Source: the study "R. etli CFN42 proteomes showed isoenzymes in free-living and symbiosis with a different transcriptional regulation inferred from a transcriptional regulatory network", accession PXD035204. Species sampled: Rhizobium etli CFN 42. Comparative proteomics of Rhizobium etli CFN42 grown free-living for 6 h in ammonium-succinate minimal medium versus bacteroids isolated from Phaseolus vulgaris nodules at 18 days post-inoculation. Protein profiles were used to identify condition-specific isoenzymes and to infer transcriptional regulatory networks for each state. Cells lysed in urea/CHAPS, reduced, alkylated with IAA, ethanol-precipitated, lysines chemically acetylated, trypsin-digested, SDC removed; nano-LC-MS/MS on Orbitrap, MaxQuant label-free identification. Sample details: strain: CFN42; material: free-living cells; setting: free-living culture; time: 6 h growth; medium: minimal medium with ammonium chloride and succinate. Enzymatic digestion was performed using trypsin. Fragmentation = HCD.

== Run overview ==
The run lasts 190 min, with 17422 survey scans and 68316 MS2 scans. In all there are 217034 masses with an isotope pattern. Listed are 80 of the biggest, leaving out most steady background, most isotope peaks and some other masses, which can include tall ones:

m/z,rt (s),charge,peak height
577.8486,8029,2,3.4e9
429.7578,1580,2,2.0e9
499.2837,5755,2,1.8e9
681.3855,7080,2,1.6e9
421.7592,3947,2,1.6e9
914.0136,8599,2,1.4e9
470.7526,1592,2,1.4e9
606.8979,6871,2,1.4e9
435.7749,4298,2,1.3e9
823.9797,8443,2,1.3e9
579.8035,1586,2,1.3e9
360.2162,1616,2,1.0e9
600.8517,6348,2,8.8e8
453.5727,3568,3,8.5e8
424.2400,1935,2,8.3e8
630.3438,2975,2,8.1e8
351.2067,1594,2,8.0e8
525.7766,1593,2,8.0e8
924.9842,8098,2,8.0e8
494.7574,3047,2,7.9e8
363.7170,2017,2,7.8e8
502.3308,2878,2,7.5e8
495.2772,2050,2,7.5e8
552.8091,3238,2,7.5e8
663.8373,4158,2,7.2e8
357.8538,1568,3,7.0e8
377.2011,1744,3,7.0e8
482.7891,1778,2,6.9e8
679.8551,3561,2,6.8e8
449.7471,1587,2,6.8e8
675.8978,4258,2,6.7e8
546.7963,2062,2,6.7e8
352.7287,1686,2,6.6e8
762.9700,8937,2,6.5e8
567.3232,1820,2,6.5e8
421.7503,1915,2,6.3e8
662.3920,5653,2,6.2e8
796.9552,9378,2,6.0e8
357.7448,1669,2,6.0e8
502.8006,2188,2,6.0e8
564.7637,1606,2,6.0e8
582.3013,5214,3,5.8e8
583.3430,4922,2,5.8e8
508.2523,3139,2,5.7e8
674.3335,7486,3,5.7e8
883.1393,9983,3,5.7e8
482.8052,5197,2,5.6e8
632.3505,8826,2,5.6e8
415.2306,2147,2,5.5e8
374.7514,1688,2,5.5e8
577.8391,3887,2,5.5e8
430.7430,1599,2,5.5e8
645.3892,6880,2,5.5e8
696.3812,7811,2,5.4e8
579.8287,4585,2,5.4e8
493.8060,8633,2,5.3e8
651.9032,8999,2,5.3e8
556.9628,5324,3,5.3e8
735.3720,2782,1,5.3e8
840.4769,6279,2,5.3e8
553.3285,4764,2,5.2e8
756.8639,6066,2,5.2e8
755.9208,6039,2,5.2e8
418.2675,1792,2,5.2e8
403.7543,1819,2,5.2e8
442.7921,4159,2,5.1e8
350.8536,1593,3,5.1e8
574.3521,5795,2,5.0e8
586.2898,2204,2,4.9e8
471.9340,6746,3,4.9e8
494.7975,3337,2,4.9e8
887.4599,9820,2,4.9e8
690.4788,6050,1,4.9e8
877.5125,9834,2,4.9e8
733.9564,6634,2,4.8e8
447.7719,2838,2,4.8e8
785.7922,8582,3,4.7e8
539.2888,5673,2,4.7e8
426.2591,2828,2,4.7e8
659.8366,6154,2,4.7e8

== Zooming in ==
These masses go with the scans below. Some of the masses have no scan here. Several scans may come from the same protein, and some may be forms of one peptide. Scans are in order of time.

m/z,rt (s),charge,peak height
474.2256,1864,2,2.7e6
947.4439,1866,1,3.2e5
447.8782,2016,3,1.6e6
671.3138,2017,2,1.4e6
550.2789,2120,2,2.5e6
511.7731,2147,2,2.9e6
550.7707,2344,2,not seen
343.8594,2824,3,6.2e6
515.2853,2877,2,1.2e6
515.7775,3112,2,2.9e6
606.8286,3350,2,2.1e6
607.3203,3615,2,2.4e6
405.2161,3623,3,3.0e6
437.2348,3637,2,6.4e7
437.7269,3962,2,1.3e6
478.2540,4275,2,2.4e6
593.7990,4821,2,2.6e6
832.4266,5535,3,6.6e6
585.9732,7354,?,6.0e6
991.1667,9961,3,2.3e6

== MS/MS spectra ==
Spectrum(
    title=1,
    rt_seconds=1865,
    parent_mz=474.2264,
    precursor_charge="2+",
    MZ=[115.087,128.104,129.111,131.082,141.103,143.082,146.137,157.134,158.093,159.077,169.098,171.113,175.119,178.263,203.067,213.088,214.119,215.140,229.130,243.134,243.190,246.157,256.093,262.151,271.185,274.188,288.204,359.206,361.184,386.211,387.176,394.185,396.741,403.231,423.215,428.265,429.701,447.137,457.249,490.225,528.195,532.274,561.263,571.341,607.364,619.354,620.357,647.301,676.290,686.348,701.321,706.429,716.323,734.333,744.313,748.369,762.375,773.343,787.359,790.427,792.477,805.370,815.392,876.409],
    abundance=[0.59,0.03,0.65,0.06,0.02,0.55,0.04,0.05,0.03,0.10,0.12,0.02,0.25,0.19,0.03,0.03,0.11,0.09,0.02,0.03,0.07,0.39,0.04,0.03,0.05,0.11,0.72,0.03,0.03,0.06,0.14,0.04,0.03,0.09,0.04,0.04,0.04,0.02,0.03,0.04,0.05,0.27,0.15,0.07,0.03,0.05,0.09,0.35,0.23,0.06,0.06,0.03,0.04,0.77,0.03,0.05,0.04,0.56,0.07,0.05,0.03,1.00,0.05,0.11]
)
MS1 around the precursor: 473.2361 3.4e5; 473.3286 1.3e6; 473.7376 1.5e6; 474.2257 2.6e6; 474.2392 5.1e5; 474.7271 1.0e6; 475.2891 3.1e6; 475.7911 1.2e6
First choice: AAASDEDIR (99%)
Source protein: ATP-dependent Clp protease proteolytic subunit 3 (clpP3, Q2K5Q0)
Peak assignments: a2 = 115.087, int(AS-28) = 131.082, b2 = 143.082, y1-17 = 158.093, int(AS) = 159.077, y1 = 175.119, int(SD) = 203.067, b3 = 214.119, y2 = 288.204, y7-18(2+) = 394.185, y3 = 403.231, y8-18(2+) = 429.701, int(SDED) = 447.137, y4 = 532.274, y5 = 647.301, y6-18 = 716.323, y6 = 734.333, y7-18 = 787.359, y7 = 805.370, y8 = 876.409

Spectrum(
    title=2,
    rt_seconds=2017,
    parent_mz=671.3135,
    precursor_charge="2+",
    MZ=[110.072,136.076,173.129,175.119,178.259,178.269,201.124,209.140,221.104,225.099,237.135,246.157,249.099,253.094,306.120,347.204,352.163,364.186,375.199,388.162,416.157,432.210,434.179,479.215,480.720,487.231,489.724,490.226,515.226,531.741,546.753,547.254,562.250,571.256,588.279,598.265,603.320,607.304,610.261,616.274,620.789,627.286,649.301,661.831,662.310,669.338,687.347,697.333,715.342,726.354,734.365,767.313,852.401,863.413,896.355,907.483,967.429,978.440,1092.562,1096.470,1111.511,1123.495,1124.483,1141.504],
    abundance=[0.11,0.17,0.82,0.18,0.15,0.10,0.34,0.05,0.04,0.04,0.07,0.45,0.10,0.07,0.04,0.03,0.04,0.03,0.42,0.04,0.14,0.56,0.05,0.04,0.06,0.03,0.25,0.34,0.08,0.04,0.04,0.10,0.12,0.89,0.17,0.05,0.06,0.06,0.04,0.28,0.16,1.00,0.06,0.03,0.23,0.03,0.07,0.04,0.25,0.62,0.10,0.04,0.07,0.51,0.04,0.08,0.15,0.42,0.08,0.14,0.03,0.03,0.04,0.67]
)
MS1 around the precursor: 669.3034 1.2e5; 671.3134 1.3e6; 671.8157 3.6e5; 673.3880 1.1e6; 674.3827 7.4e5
First choice: TVYDHVHDEAR (99%)
Source protein: Dihydrodipicolinate synthase protein (dapAb, Q2K1W0)
Peak assignments: immonium H = 110.072, immonium Y = 136.076, a2 = 173.129, y1 = 175.119, b2 = 201.124, int(HV-28) = 209.140, int(DH-28) = 225.099, int(HV) = 237.135, y2 = 246.157, int(DH) = 253.094, int(DHV) = 352.163, b3 = 364.186, y3 = 375.199, int(YDH) = 416.157, y7(2+) = 432.210, b4 = 479.215, y8-18(2+) = 480.720, y8(2+) = 489.724, y4 = 490.226, int(VYDH) = 515.226, y9-18(2+) = 562.250, y9(2+) = 571.256, a5 = 588.279, b5-18 = 598.265, y5-17 = 610.261, b5 = 616.274, y10(2+) = 620.789, y5 = 627.286, precursor-18(2+) = 662.310, a6 = 687.347, b6-18 = 697.333, b6 = 715.342, y6 = 726.354, b7 = 852.401, y7 = 863.413, b8 = 967.429, y8 = 978.440, b9 = 1096.470, y9-18 = 1123.495, y9-17 = 1124.483, y9 = 1141.504

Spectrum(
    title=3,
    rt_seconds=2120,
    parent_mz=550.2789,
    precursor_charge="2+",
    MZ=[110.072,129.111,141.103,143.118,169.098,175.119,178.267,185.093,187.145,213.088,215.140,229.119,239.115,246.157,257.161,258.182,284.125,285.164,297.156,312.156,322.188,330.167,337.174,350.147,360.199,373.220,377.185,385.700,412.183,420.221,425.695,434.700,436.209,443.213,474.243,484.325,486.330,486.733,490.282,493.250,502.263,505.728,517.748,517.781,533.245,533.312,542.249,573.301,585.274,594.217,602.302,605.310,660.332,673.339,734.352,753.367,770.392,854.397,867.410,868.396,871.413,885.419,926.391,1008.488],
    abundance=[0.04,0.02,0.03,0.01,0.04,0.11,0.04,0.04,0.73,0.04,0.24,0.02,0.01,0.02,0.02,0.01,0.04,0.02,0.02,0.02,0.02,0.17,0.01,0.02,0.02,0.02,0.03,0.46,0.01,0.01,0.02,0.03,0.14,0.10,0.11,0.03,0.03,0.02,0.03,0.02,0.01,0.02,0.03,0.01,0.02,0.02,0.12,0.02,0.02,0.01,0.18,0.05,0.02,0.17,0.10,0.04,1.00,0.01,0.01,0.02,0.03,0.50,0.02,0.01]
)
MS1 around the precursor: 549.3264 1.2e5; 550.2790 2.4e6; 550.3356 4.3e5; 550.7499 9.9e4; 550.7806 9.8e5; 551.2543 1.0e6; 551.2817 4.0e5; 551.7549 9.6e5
First choice: TLDPAQNNAR (99%)
Source protein: Dipeptide ABC transporter, substrate-binding protein (dppAf, Q2JZ57)
Peak assignments: int(PA-28) = 141.103, int(PA) = 169.098, y1 = 175.119, int(DP-28) = 185.093, a2 = 187.145, int(DP) = 213.088, b2 = 215.140, int(LD) = 229.119, y2 = 246.157, int(DPA) = 284.125, int(PAQ) = 297.156, b3-18 = 312.156, b3 = 330.167, y6(2+) = 337.174, y3 = 360.199, y7-17(2+) = 377.185, y7(2+) = 385.700, int(DPAQ) = 412.183, y8-17(2+) = 434.700, y8(2+) = 443.213, y4 = 474.243, y5-17 = 585.274, y5 = 602.302, y6 = 673.339, y7-17 = 753.367, y7 = 770.392, b8 = 854.397, y8-18 = 867.410, y8-17 = 868.396, y8 = 885.419
Likely interfering peptide: ETHEDIMAR, charge 2, m/z 551.25; its peaks: y4 = 490.282, y5 = 605.310, y6 = 734.352, y7 = 871.413

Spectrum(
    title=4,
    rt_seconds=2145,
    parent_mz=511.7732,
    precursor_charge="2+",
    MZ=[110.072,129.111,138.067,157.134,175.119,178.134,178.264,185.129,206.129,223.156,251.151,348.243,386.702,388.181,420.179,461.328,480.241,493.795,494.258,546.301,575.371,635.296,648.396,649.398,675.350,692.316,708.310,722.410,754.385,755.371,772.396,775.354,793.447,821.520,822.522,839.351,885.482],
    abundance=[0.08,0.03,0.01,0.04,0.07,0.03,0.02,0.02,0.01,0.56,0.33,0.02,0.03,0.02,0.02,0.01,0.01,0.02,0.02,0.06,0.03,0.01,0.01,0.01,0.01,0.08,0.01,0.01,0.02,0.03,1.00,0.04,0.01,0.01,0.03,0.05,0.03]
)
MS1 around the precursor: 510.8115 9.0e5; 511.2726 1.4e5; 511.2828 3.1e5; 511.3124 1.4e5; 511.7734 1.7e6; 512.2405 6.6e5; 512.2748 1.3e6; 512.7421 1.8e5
First choice: HIPESGNLR (99%)
Source protein: Dipeptide ABC transporter, substrate-binding protein (dppAf, Q2JZ57)
Peak assignments: immonium H = 110.072, y1 = 175.119, a2 = 223.156, b2 = 251.151, y7(2+) = 386.702, y5 = 546.301, y6 = 675.350, y7-18 = 754.385, y7-17 = 755.371, y7 = 772.396, y8 = 885.482

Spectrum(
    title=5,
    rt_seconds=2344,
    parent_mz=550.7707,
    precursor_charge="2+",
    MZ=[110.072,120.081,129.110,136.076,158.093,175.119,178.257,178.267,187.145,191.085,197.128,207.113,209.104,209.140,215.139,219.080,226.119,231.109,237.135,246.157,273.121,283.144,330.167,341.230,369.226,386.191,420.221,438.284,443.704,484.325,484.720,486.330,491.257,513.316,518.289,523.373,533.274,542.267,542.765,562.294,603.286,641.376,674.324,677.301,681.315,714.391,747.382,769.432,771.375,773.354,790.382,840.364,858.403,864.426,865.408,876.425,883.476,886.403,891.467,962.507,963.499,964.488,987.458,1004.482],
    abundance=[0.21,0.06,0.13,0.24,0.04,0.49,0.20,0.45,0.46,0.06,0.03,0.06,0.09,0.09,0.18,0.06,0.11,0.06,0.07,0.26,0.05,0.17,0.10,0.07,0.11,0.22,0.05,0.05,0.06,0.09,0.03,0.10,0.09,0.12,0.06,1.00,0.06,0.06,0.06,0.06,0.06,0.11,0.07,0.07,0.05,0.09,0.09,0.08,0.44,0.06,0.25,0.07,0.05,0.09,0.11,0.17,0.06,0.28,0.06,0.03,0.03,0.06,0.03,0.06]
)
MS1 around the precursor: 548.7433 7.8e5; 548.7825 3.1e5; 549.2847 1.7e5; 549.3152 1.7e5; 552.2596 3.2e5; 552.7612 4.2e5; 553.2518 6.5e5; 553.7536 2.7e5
Against scan 3, the neutral mass is about 0.98 Da heavier. Recurring here: that scan's b2, b3, y1 and y2. Moved by the same mass, divided by the ion's charge: that scan's y5 to 603.286, y6 to 674.324, y7 to 771.375, y7(2+) to 386.191, y8 to 886.403.
First choice: TLDPAQNN(+0.98)AR (55%); else TLDPAQ(+0.98)NNAR (20%); else TLDPAQN(+0.98)NAR (20%)
The fragments leave the site open.
Source protein: Dipeptide ABC transporter, substrate-binding protein (dppAf, Q2JZ57)
Peak assignments, assuming the first: y1-17 = 158.093, y1 = 175.119, a2 = 187.145, b2-18 = 197.128, b2 = 215.139, y2 = 246.157, b3 = 330.167, y7(2+) = 386.191, y8(2+) = 443.704, y5 = 603.286, y6 = 674.324, y7 = 771.375, y8 = 886.403

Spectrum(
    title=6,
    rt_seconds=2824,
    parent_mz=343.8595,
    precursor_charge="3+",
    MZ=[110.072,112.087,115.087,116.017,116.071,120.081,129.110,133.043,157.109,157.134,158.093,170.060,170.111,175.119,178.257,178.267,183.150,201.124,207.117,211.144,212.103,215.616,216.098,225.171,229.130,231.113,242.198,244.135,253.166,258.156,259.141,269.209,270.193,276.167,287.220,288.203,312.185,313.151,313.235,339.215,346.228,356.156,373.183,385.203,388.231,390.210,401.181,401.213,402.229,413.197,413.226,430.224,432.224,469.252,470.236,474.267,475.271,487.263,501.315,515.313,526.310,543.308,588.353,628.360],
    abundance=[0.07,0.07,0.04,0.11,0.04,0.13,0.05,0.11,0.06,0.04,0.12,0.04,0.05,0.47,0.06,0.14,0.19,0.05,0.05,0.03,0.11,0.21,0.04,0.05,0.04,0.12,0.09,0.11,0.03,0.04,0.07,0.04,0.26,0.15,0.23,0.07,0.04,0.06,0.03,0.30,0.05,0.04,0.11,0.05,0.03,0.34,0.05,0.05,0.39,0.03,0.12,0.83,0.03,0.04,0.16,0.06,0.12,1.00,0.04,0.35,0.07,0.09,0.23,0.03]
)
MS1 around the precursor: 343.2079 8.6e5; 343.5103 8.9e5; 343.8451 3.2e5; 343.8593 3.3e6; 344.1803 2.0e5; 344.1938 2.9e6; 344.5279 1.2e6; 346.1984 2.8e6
First choice: RLC(+57.02)LPNTR (50%); else RIC(+57.02)LPNTR (50%)
The I/L forms fit the peaks equally well.
Source protein: ATP-dependent Clp protease proteolytic subunit 3 (clpP3, Q2K5Q0)
Peak assignments, assuming the first: immonium R-17 = 112.087, immonium C(cam) = 133.043, y1-18 = 157.109, y1-17 = 158.093, y1 = 175.119, int(LP-28) = 183.150, int(LP) = 211.144, int(PN) = 212.103, b3(2+) = 215.616, int(NT) = 216.098, a2 = 242.198, y4(2+) = 244.135, b2-17 = 253.166, y2-18 = 258.156, y2-17 = 259.141, b2 = 270.193, y2 = 276.167, int(PNT) = 313.151, y3-17 = 373.183, y3 = 390.210, a3 = 402.229, b3-17 = 413.197, b3 = 430.224, y4-18 = 469.252, y4-17 = 470.236, y4 = 487.263, a4 = 515.313, b4 = 543.308

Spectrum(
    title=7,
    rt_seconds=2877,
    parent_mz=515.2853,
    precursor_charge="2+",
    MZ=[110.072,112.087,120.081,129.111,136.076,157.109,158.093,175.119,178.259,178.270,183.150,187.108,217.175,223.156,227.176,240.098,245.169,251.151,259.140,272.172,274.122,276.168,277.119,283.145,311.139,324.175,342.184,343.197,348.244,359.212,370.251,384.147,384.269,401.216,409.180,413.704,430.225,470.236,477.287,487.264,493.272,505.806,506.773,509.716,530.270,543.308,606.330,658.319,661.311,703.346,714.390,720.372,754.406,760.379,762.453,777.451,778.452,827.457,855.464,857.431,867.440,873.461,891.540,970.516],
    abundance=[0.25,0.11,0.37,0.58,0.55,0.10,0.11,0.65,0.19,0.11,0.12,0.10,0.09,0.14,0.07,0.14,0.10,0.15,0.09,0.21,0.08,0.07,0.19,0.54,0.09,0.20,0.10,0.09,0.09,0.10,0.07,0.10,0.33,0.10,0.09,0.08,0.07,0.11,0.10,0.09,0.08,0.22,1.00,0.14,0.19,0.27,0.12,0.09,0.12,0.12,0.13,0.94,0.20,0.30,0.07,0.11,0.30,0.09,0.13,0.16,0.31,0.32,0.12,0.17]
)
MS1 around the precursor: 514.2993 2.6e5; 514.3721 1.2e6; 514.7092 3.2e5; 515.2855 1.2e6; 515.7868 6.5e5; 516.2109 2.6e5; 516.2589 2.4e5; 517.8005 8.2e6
First choice: RLC(+57.02)LPNTR (50%); else RIC(+57.02)LPNTR (50%)
The I/L forms fit the peaks equally well.
Source protein: ATP-dependent Clp protease proteolytic subunit 3 (clpP3, Q2K5Q0)
Peak assignments, assuming the first: immonium R-17 = 112.087, y1-18 = 157.109, y1-17 = 158.093, y1 = 175.119, y2-17 = 259.140, y2 = 276.168, b3 = 430.225, y4-17 = 470.236, y4 = 487.264, precursor-17(2+) = 506.773, b4 = 543.308, b6 = 754.406, y6 = 760.379, y7 = 873.461

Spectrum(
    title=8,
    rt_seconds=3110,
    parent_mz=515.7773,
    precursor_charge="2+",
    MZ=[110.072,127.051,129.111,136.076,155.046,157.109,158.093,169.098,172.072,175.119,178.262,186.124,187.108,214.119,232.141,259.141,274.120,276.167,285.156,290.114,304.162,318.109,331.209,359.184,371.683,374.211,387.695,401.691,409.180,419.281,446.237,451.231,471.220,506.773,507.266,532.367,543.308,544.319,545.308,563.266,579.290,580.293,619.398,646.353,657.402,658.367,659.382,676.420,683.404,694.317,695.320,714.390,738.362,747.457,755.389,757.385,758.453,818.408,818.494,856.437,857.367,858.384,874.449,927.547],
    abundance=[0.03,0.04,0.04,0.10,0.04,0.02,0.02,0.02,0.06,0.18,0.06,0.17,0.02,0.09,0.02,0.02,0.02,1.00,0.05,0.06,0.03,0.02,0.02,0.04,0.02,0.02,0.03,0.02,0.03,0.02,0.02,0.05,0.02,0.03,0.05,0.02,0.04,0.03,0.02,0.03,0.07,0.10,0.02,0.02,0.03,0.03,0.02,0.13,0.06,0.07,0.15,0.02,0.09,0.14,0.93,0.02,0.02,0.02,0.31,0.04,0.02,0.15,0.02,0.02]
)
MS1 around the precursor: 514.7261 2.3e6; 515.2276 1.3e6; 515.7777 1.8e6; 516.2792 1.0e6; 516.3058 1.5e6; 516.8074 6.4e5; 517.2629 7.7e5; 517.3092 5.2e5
First choice: RLC(+57.02)LPN(+0.98)TR (50%); else RIC(+57.02)LPN(+0.98)TR (50%)
The I/L forms fit the peaks equally well.
Source protein: ATP-dependent Clp protease proteolytic subunit 3 (clpP3, Q2K5Q0)
Peak assignments, assuming the first: y1-18 = 157.109, y1-17 = 158.093, y1 = 175.119, y2-17 = 259.141, y2 = 276.167, y4-17 = 471.220, precursor-18(2+) = 506.773, precursor-17(2+) = 507.266, b4 = 543.308, b6-17 = 738.362, b6 = 755.389, b7 = 856.437, y7 = 874.449

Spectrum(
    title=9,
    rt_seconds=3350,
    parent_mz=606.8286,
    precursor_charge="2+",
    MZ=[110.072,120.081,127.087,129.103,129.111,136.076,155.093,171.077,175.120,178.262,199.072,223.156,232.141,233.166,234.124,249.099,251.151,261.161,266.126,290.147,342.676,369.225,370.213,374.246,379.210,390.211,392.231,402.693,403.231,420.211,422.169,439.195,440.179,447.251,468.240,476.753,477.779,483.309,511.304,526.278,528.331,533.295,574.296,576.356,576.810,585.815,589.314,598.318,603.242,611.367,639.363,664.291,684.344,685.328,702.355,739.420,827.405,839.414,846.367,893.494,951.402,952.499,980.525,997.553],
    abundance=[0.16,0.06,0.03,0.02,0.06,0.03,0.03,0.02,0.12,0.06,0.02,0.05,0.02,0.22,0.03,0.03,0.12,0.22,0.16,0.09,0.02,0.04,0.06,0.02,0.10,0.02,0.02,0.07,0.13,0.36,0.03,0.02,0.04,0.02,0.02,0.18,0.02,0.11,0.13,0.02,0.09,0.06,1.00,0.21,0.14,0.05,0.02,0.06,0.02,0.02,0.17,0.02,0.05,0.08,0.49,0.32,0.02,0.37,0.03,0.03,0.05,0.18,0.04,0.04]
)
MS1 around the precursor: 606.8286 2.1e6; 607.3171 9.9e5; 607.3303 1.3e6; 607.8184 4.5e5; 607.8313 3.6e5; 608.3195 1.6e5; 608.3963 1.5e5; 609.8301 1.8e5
First choice: FLLHQPSGGTR (99%)
Source protein: ATP-dependent Clp protease proteolytic subunit 3 (clpP3, Q2K5Q0)
Peak assignments: immonium H = 110.072, immonium F = 120.081, y1 = 175.120, int(LH-28) = 223.156, a2 = 233.166, int(LH) = 251.151, b2 = 261.161, int(HQ) = 266.126, y7-18(2+) = 342.676, b3 = 374.246, int(LHQ) = 379.210, y4 = 390.211, y8(2+) = 420.211, y9-17(2+) = 468.240, y9(2+) = 476.753, a4 = 483.309, b4 = 511.304, y10(2+) = 533.295, y6 = 574.296, precursor-17(2+) = 598.318, a5 = 611.367, b5 = 639.363, y7-18 = 684.344, y7-17 = 685.328, y7 = 702.355, y8 = 839.414, y9 = 952.499

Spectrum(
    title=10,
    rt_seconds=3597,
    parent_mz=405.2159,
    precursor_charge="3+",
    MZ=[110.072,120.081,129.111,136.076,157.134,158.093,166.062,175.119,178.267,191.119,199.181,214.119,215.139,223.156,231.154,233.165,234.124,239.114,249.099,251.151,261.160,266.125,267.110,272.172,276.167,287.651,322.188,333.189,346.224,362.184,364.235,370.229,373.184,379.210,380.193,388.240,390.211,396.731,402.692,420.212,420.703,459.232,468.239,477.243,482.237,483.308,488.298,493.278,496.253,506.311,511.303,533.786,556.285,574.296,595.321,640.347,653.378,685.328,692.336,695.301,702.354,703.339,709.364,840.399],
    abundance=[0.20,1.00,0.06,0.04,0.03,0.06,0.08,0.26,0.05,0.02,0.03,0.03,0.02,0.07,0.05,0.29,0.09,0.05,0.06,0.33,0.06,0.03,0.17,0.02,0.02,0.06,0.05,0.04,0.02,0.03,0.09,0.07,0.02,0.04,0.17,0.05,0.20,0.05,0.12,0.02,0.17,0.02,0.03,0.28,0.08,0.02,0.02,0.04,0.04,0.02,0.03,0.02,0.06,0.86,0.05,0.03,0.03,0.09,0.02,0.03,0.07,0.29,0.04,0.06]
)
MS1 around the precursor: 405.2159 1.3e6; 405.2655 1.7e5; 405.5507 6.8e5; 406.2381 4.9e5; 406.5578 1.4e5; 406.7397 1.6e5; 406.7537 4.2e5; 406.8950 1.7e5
Relative to scan 9, the neutral mass is about 0.98 Da heavier. Shared peaks include scan 9's b2, b4, y1, y4 and y6. Shifted by that mass, divided by the ion's charge: that scan's b5 to 640.347, y7 to 703.339, y8 to 840.399, y8(2+) to 420.703, y10(2+) to 533.786.
First choice: FLLHQ(+0.98)PSGGTR (99%)
Source protein: ATP-dependent Clp protease proteolytic subunit 3 (clpP3, Q2K5Q0)
Peak assignments: immonium H = 110.072, immonium F = 120.081, y1-17 = 158.093, y1 = 175.119, int(LH-28) = 223.156, a2 = 233.165, int(HQ(+0.98)-28) = 239.114, int(LH) = 251.151, b2 = 261.160, int(HQ(+0.98)) = 267.110, y2 = 276.167, y6(2+) = 287.651, y3 = 333.189, int(LLH) = 364.235, y4-17 = 373.184, int(LHQ(+0.98)) = 380.193, y4 = 390.211, y8(2+) = 420.703, y5-18 = 459.232, y9-18(2+) = 468.239, y5 = 477.243, a4 = 483.308, int(LLHQ(+0.98)) = 493.278, b4 = 511.303, y10(2+) = 533.786, y6-18 = 556.285, y6 = 574.296, b5 = 640.347, y7-18 = 685.328, y7 = 703.339, y8 = 840.399

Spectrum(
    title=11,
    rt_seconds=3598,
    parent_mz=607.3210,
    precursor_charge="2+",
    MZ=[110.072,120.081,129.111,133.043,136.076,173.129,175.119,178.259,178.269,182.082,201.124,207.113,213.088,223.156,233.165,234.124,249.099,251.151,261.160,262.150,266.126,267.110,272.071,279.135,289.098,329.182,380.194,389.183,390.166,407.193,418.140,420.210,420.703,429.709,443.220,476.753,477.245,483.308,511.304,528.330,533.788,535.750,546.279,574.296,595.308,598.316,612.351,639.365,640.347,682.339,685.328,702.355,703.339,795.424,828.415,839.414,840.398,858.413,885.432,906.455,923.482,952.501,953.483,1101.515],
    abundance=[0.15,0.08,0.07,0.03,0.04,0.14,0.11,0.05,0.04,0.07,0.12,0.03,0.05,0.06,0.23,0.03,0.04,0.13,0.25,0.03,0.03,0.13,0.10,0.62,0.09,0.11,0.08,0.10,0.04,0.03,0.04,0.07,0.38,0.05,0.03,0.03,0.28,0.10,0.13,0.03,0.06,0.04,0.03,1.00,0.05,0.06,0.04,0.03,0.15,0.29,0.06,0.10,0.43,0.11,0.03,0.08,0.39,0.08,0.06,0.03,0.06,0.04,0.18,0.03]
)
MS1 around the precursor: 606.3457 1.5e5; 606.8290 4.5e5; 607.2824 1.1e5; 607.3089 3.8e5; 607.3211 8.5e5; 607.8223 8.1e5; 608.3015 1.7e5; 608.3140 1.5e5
The same neutral mass as scan 10, in a different charge state and at about the same time. Recurring here: that scan's b5, y1, y5, y6, y7, y8, y8(2+) and y10(2+).
First choice: FLLHQ(+0.98)PSGGTR (99%)
Source protein: ATP-dependent Clp protease proteolytic subunit 3 (clpP3, Q2K5Q0)
Peak assignments: immonium H = 110.072, immonium F = 120.081, y1 = 175.119, int(LH-28) = 223.156, a2 = 233.165, int(LH) = 251.151, b2 = 261.160, int(HQ(+0.98)) = 267.110, y6-17(2+) = 279.135, int(LHQ(+0.98)) = 380.194, y8(2+) = 420.703, y5 = 477.245, a4 = 483.308, b4 = 511.304, y10(2+) = 533.788, y6 = 574.296, precursor-18(2+) = 598.316, a5 = 612.351, b5 = 640.347, y7-18 = 685.328, y7 = 703.339, y8 = 840.398, y9 = 953.483

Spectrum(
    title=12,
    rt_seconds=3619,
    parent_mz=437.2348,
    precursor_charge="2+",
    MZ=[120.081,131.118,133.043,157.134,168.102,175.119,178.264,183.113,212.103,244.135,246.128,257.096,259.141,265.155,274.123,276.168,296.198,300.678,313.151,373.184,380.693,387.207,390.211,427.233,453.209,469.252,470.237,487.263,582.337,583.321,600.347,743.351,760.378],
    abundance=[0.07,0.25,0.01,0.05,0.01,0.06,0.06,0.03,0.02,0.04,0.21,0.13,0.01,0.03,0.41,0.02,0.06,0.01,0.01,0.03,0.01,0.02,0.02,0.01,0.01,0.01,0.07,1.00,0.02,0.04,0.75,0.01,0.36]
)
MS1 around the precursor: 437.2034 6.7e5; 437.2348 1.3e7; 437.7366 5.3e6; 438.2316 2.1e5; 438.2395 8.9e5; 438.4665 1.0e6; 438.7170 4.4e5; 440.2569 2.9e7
First choice: LC(+57.02)LPNTR (50%); else IC(+57.02)LPNTR (50%)
The I/L forms fit the peaks equally well.
Source protein: ATP-dependent Clp protease proteolytic subunit 3 (clpP3, Q2K5Q0)
Peak assignments, assuming the first: immonium C(cam) = 133.043, y1 = 175.119, int(PN) = 212.103, y4(2+) = 244.135, a2 = 246.128, y2-17 = 259.141, b2 = 274.123, y2 = 276.168, y5(2+) = 300.678, int(PNT) = 313.151, y3-17 = 373.184, y6(2+) = 380.693, b3 = 387.207, y3 = 390.211, y4-18 = 469.252, y4-17 = 470.237, y4 = 487.263, y5-18 = 582.337, y5-17 = 583.321, y5 = 600.347, y6-17 = 743.351, y6 = 760.378

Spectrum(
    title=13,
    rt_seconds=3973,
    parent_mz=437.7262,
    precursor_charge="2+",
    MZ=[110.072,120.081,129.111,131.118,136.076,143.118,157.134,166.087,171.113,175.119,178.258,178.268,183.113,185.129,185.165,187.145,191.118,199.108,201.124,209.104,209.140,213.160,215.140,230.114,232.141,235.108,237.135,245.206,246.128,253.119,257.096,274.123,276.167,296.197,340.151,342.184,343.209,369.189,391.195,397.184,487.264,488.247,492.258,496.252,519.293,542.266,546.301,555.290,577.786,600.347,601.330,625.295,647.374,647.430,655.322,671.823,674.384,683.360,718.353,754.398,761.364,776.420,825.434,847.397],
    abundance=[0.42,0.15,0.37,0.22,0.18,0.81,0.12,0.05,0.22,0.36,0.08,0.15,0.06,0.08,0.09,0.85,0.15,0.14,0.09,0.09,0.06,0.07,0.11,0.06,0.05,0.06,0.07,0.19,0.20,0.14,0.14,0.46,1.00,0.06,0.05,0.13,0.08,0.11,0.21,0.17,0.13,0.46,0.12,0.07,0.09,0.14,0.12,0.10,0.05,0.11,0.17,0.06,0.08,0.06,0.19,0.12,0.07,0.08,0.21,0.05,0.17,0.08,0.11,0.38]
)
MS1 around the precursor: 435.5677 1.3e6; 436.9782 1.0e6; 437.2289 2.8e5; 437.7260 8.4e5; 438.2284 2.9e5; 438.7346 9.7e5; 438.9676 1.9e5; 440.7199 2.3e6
First choice: LC(+57.02)LPN(+0.98)TR (50%); else IC(+57.02)LPN(+0.98)TR (50%)
The I/L forms fit the peaks equally well.
Source protein: ATP-dependent Clp protease proteolytic subunit 3 (clpP3, Q2K5Q0)
Peak assignments, assuming the first: y1 = 175.119, a2 = 246.128, b2 = 274.123, y2 = 276.167, y3 = 391.195, y4 = 488.247, y5 = 601.330, y6 = 761.364

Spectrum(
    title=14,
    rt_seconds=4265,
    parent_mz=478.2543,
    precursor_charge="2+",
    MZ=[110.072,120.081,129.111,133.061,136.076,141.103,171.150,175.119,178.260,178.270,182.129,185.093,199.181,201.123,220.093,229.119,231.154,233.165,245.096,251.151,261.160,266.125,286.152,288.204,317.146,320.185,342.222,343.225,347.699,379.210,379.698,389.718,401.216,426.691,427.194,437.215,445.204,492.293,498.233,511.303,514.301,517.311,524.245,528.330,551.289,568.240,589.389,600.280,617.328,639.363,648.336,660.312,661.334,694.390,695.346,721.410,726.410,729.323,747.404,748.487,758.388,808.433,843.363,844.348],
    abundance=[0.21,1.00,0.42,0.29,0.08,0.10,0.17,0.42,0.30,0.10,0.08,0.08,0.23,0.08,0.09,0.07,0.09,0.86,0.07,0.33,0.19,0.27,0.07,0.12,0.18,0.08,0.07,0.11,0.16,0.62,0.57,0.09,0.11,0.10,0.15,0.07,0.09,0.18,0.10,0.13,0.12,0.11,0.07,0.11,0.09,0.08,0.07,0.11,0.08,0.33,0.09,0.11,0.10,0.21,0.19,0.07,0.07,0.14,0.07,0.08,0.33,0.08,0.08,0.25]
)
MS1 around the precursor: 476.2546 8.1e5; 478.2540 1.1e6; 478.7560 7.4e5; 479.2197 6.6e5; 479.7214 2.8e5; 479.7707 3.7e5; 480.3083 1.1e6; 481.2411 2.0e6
Against scan 9, the neutral mass is about 257.15 Da lighter. Recurring here: that scan's b2, b4 and b5. Moved by the same mass: scan 9's y4 to 133.061 (y2 here), y6 to 317.146 (y4 here), y7 to 445.204 (y5 here), y9 to 695.346 (y7 here).
First choice: FLLHQPSGG (99%)
Source protein: ATP-dependent Clp protease proteolytic subunit 3 (clpP3, Q2K5Q0)
Peak assignments: immonium H = 110.072, immonium F = 120.081, y2 = 133.061, y3 = 220.093, a2 = 233.165, b2 = 261.160, y4 = 317.146, b5(2+) = 320.185, int(LHQ) = 379.210, y5-18 = 427.194, y5 = 445.204, int(LLHQ) = 492.293, b4 = 511.303, b5 = 639.363, y7 = 695.346, y8 = 808.433

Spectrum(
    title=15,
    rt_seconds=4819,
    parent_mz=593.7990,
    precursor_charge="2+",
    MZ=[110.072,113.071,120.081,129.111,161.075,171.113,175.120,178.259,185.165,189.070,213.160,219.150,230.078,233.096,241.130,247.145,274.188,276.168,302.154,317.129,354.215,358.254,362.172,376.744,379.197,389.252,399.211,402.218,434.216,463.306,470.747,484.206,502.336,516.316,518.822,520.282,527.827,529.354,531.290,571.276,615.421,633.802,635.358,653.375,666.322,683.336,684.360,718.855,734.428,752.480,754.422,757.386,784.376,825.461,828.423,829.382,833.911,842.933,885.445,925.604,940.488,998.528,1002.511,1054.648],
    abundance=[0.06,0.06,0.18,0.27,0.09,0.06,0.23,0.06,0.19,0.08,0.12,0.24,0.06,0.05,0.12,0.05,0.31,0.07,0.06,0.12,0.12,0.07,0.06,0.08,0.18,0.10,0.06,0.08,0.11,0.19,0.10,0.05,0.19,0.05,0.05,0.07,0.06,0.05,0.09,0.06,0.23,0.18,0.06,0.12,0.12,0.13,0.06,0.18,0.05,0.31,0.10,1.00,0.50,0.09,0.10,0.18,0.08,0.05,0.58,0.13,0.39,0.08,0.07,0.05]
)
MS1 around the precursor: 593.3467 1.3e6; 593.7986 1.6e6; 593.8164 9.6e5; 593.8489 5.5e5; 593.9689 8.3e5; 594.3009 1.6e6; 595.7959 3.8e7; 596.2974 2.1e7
First choice: GMIGAPEAADVR (99%)
Source protein: Dipeptide ABC transporter, substrate-binding protein (dppAf, Q2JZ57)
Peak assignments: a2 = 161.075, y1 = 175.120, b2 = 189.070, y2 = 274.188, b3 = 302.154, y7(2+) = 379.197, y9-18(2+) = 434.216, int(PEAAD) = 484.206, y5 = 531.290, y7 = 757.386, y8 = 828.423, y9 = 885.445, y10 = 998.528

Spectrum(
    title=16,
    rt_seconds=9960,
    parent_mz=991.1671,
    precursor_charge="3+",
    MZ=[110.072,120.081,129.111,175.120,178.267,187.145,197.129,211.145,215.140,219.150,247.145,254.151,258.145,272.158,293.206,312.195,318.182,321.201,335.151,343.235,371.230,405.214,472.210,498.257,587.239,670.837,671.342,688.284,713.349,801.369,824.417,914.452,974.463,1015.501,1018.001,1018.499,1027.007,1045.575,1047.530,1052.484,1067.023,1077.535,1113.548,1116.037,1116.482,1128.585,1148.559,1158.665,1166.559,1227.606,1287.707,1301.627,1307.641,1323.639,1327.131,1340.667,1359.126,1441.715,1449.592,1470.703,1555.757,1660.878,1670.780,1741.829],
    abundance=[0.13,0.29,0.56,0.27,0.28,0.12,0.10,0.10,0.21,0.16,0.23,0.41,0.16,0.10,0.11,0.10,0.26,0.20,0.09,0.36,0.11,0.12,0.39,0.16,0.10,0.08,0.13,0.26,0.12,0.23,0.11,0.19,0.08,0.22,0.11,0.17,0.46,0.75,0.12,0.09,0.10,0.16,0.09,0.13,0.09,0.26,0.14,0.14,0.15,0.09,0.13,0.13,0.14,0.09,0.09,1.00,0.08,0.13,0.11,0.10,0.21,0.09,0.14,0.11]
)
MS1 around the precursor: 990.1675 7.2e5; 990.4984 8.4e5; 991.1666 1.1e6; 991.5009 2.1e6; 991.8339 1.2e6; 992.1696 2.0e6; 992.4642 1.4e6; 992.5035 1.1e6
First choice: ITGVFSAAATPLTADNTPDLTLLTDHC(+57.02)R (99%)
Source protein: Dihydrodipicolinate synthase protein (dapAb, Q2K1W0)
Peak assignments: immonium H = 110.072, immonium F = 120.081, y1 = 175.120, a2 = 187.145, b2-18 = 197.129, int(PL) = 211.145, b2 = 215.140, int(VF-28) = 219.150, int(VF) = 247.145, b3-18 = 254.151, int(TGV) = 258.145, b3 = 272.158, int(TPL) = 312.195, y2 = 335.151, a4 = 343.235, b4 = 371.230, int(TGVF) = 405.214, y3 = 472.210, int(PLTAD) = 498.257, y4 = 587.239, y11(2+) = 670.837, y11(2+) isotope = 671.342, y5 = 688.284, y6 = 801.369, y7 = 914.452, y8 = 1015.501, y18-18(2+) = 1018.001, y18-17(2+) = 1018.499, y18(2+) = 1027.007, y19(2+) = 1077.535, y9 = 1128.585, y21(2+) = 1148.559, y23(2+) = 1227.606, y11-17 = 1323.639, y11 = 1340.667, y12 = 1441.715, y13 = 1555.757, y14 = 1670.780, y15 = 1741.829

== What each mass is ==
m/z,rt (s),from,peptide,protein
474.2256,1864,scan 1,AAASDEDIR,clpP3
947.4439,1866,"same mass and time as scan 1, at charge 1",AAASDEDIR,clpP3
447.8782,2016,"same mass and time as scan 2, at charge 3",TVYDHVHDEAR,dapAb
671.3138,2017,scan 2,TVYDHVHDEAR,dapAb
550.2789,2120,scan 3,TLDPAQNNAR,dppAf
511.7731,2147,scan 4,HIPESGNLR,dppAf
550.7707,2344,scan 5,TLDPAQNN(+0.98)AR (site uncertain),dppAf
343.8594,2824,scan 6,RLC(+57.02)LPNTR (I or L uncertain),clpP3
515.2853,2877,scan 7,RLC(+57.02)LPNTR (I or L uncertain),clpP3
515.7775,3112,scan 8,RLC(+57.02)LPN(+0.98)TR (I or L uncertain),clpP3
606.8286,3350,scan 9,FLLHQPSGGTR,clpP3
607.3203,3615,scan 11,FLLHQ(+0.98)PSGGTR,clpP3
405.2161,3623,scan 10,FLLHQ(+0.98)PSGGTR,clpP3
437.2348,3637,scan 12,LC(+57.02)LPNTR (I or L uncertain),clpP3
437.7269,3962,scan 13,LC(+57.02)LPN(+0.98)TR (I or L uncertain),clpP3
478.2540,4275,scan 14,FLLHQPSGG,clpP3
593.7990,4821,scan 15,GMIGAPEAADVR,dppAf
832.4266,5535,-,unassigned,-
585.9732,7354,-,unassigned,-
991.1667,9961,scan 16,ITGVFSAAATPLTADNTPDLTLLTDHC(+57.02)R,dapAb

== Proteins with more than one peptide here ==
- Scans 1, 6, 7, 8, 9, 10, 11, 12, 13 and 14: 5 peptides of ATP-dependent Clp protease proteolytic subunit 3 (clpP3, Q2K5Q0). These scans cover residues 51-59 and 110-128 of its 194 residues.
- Scans 2 and 16: 2 peptides of Dihydrodipicolinate synthase protein (dapAb, Q2K1W0). These scans cover residues 5-32 and 224-234 of its 300 residues.
- Scans 3, 4, 5 and 15: 3 peptides of Dipeptide ABC transporter, substrate-binding protein (dppAf, Q2JZ57). These scans cover residues 41-50, 239-247 and 334-345 of its 528 residues.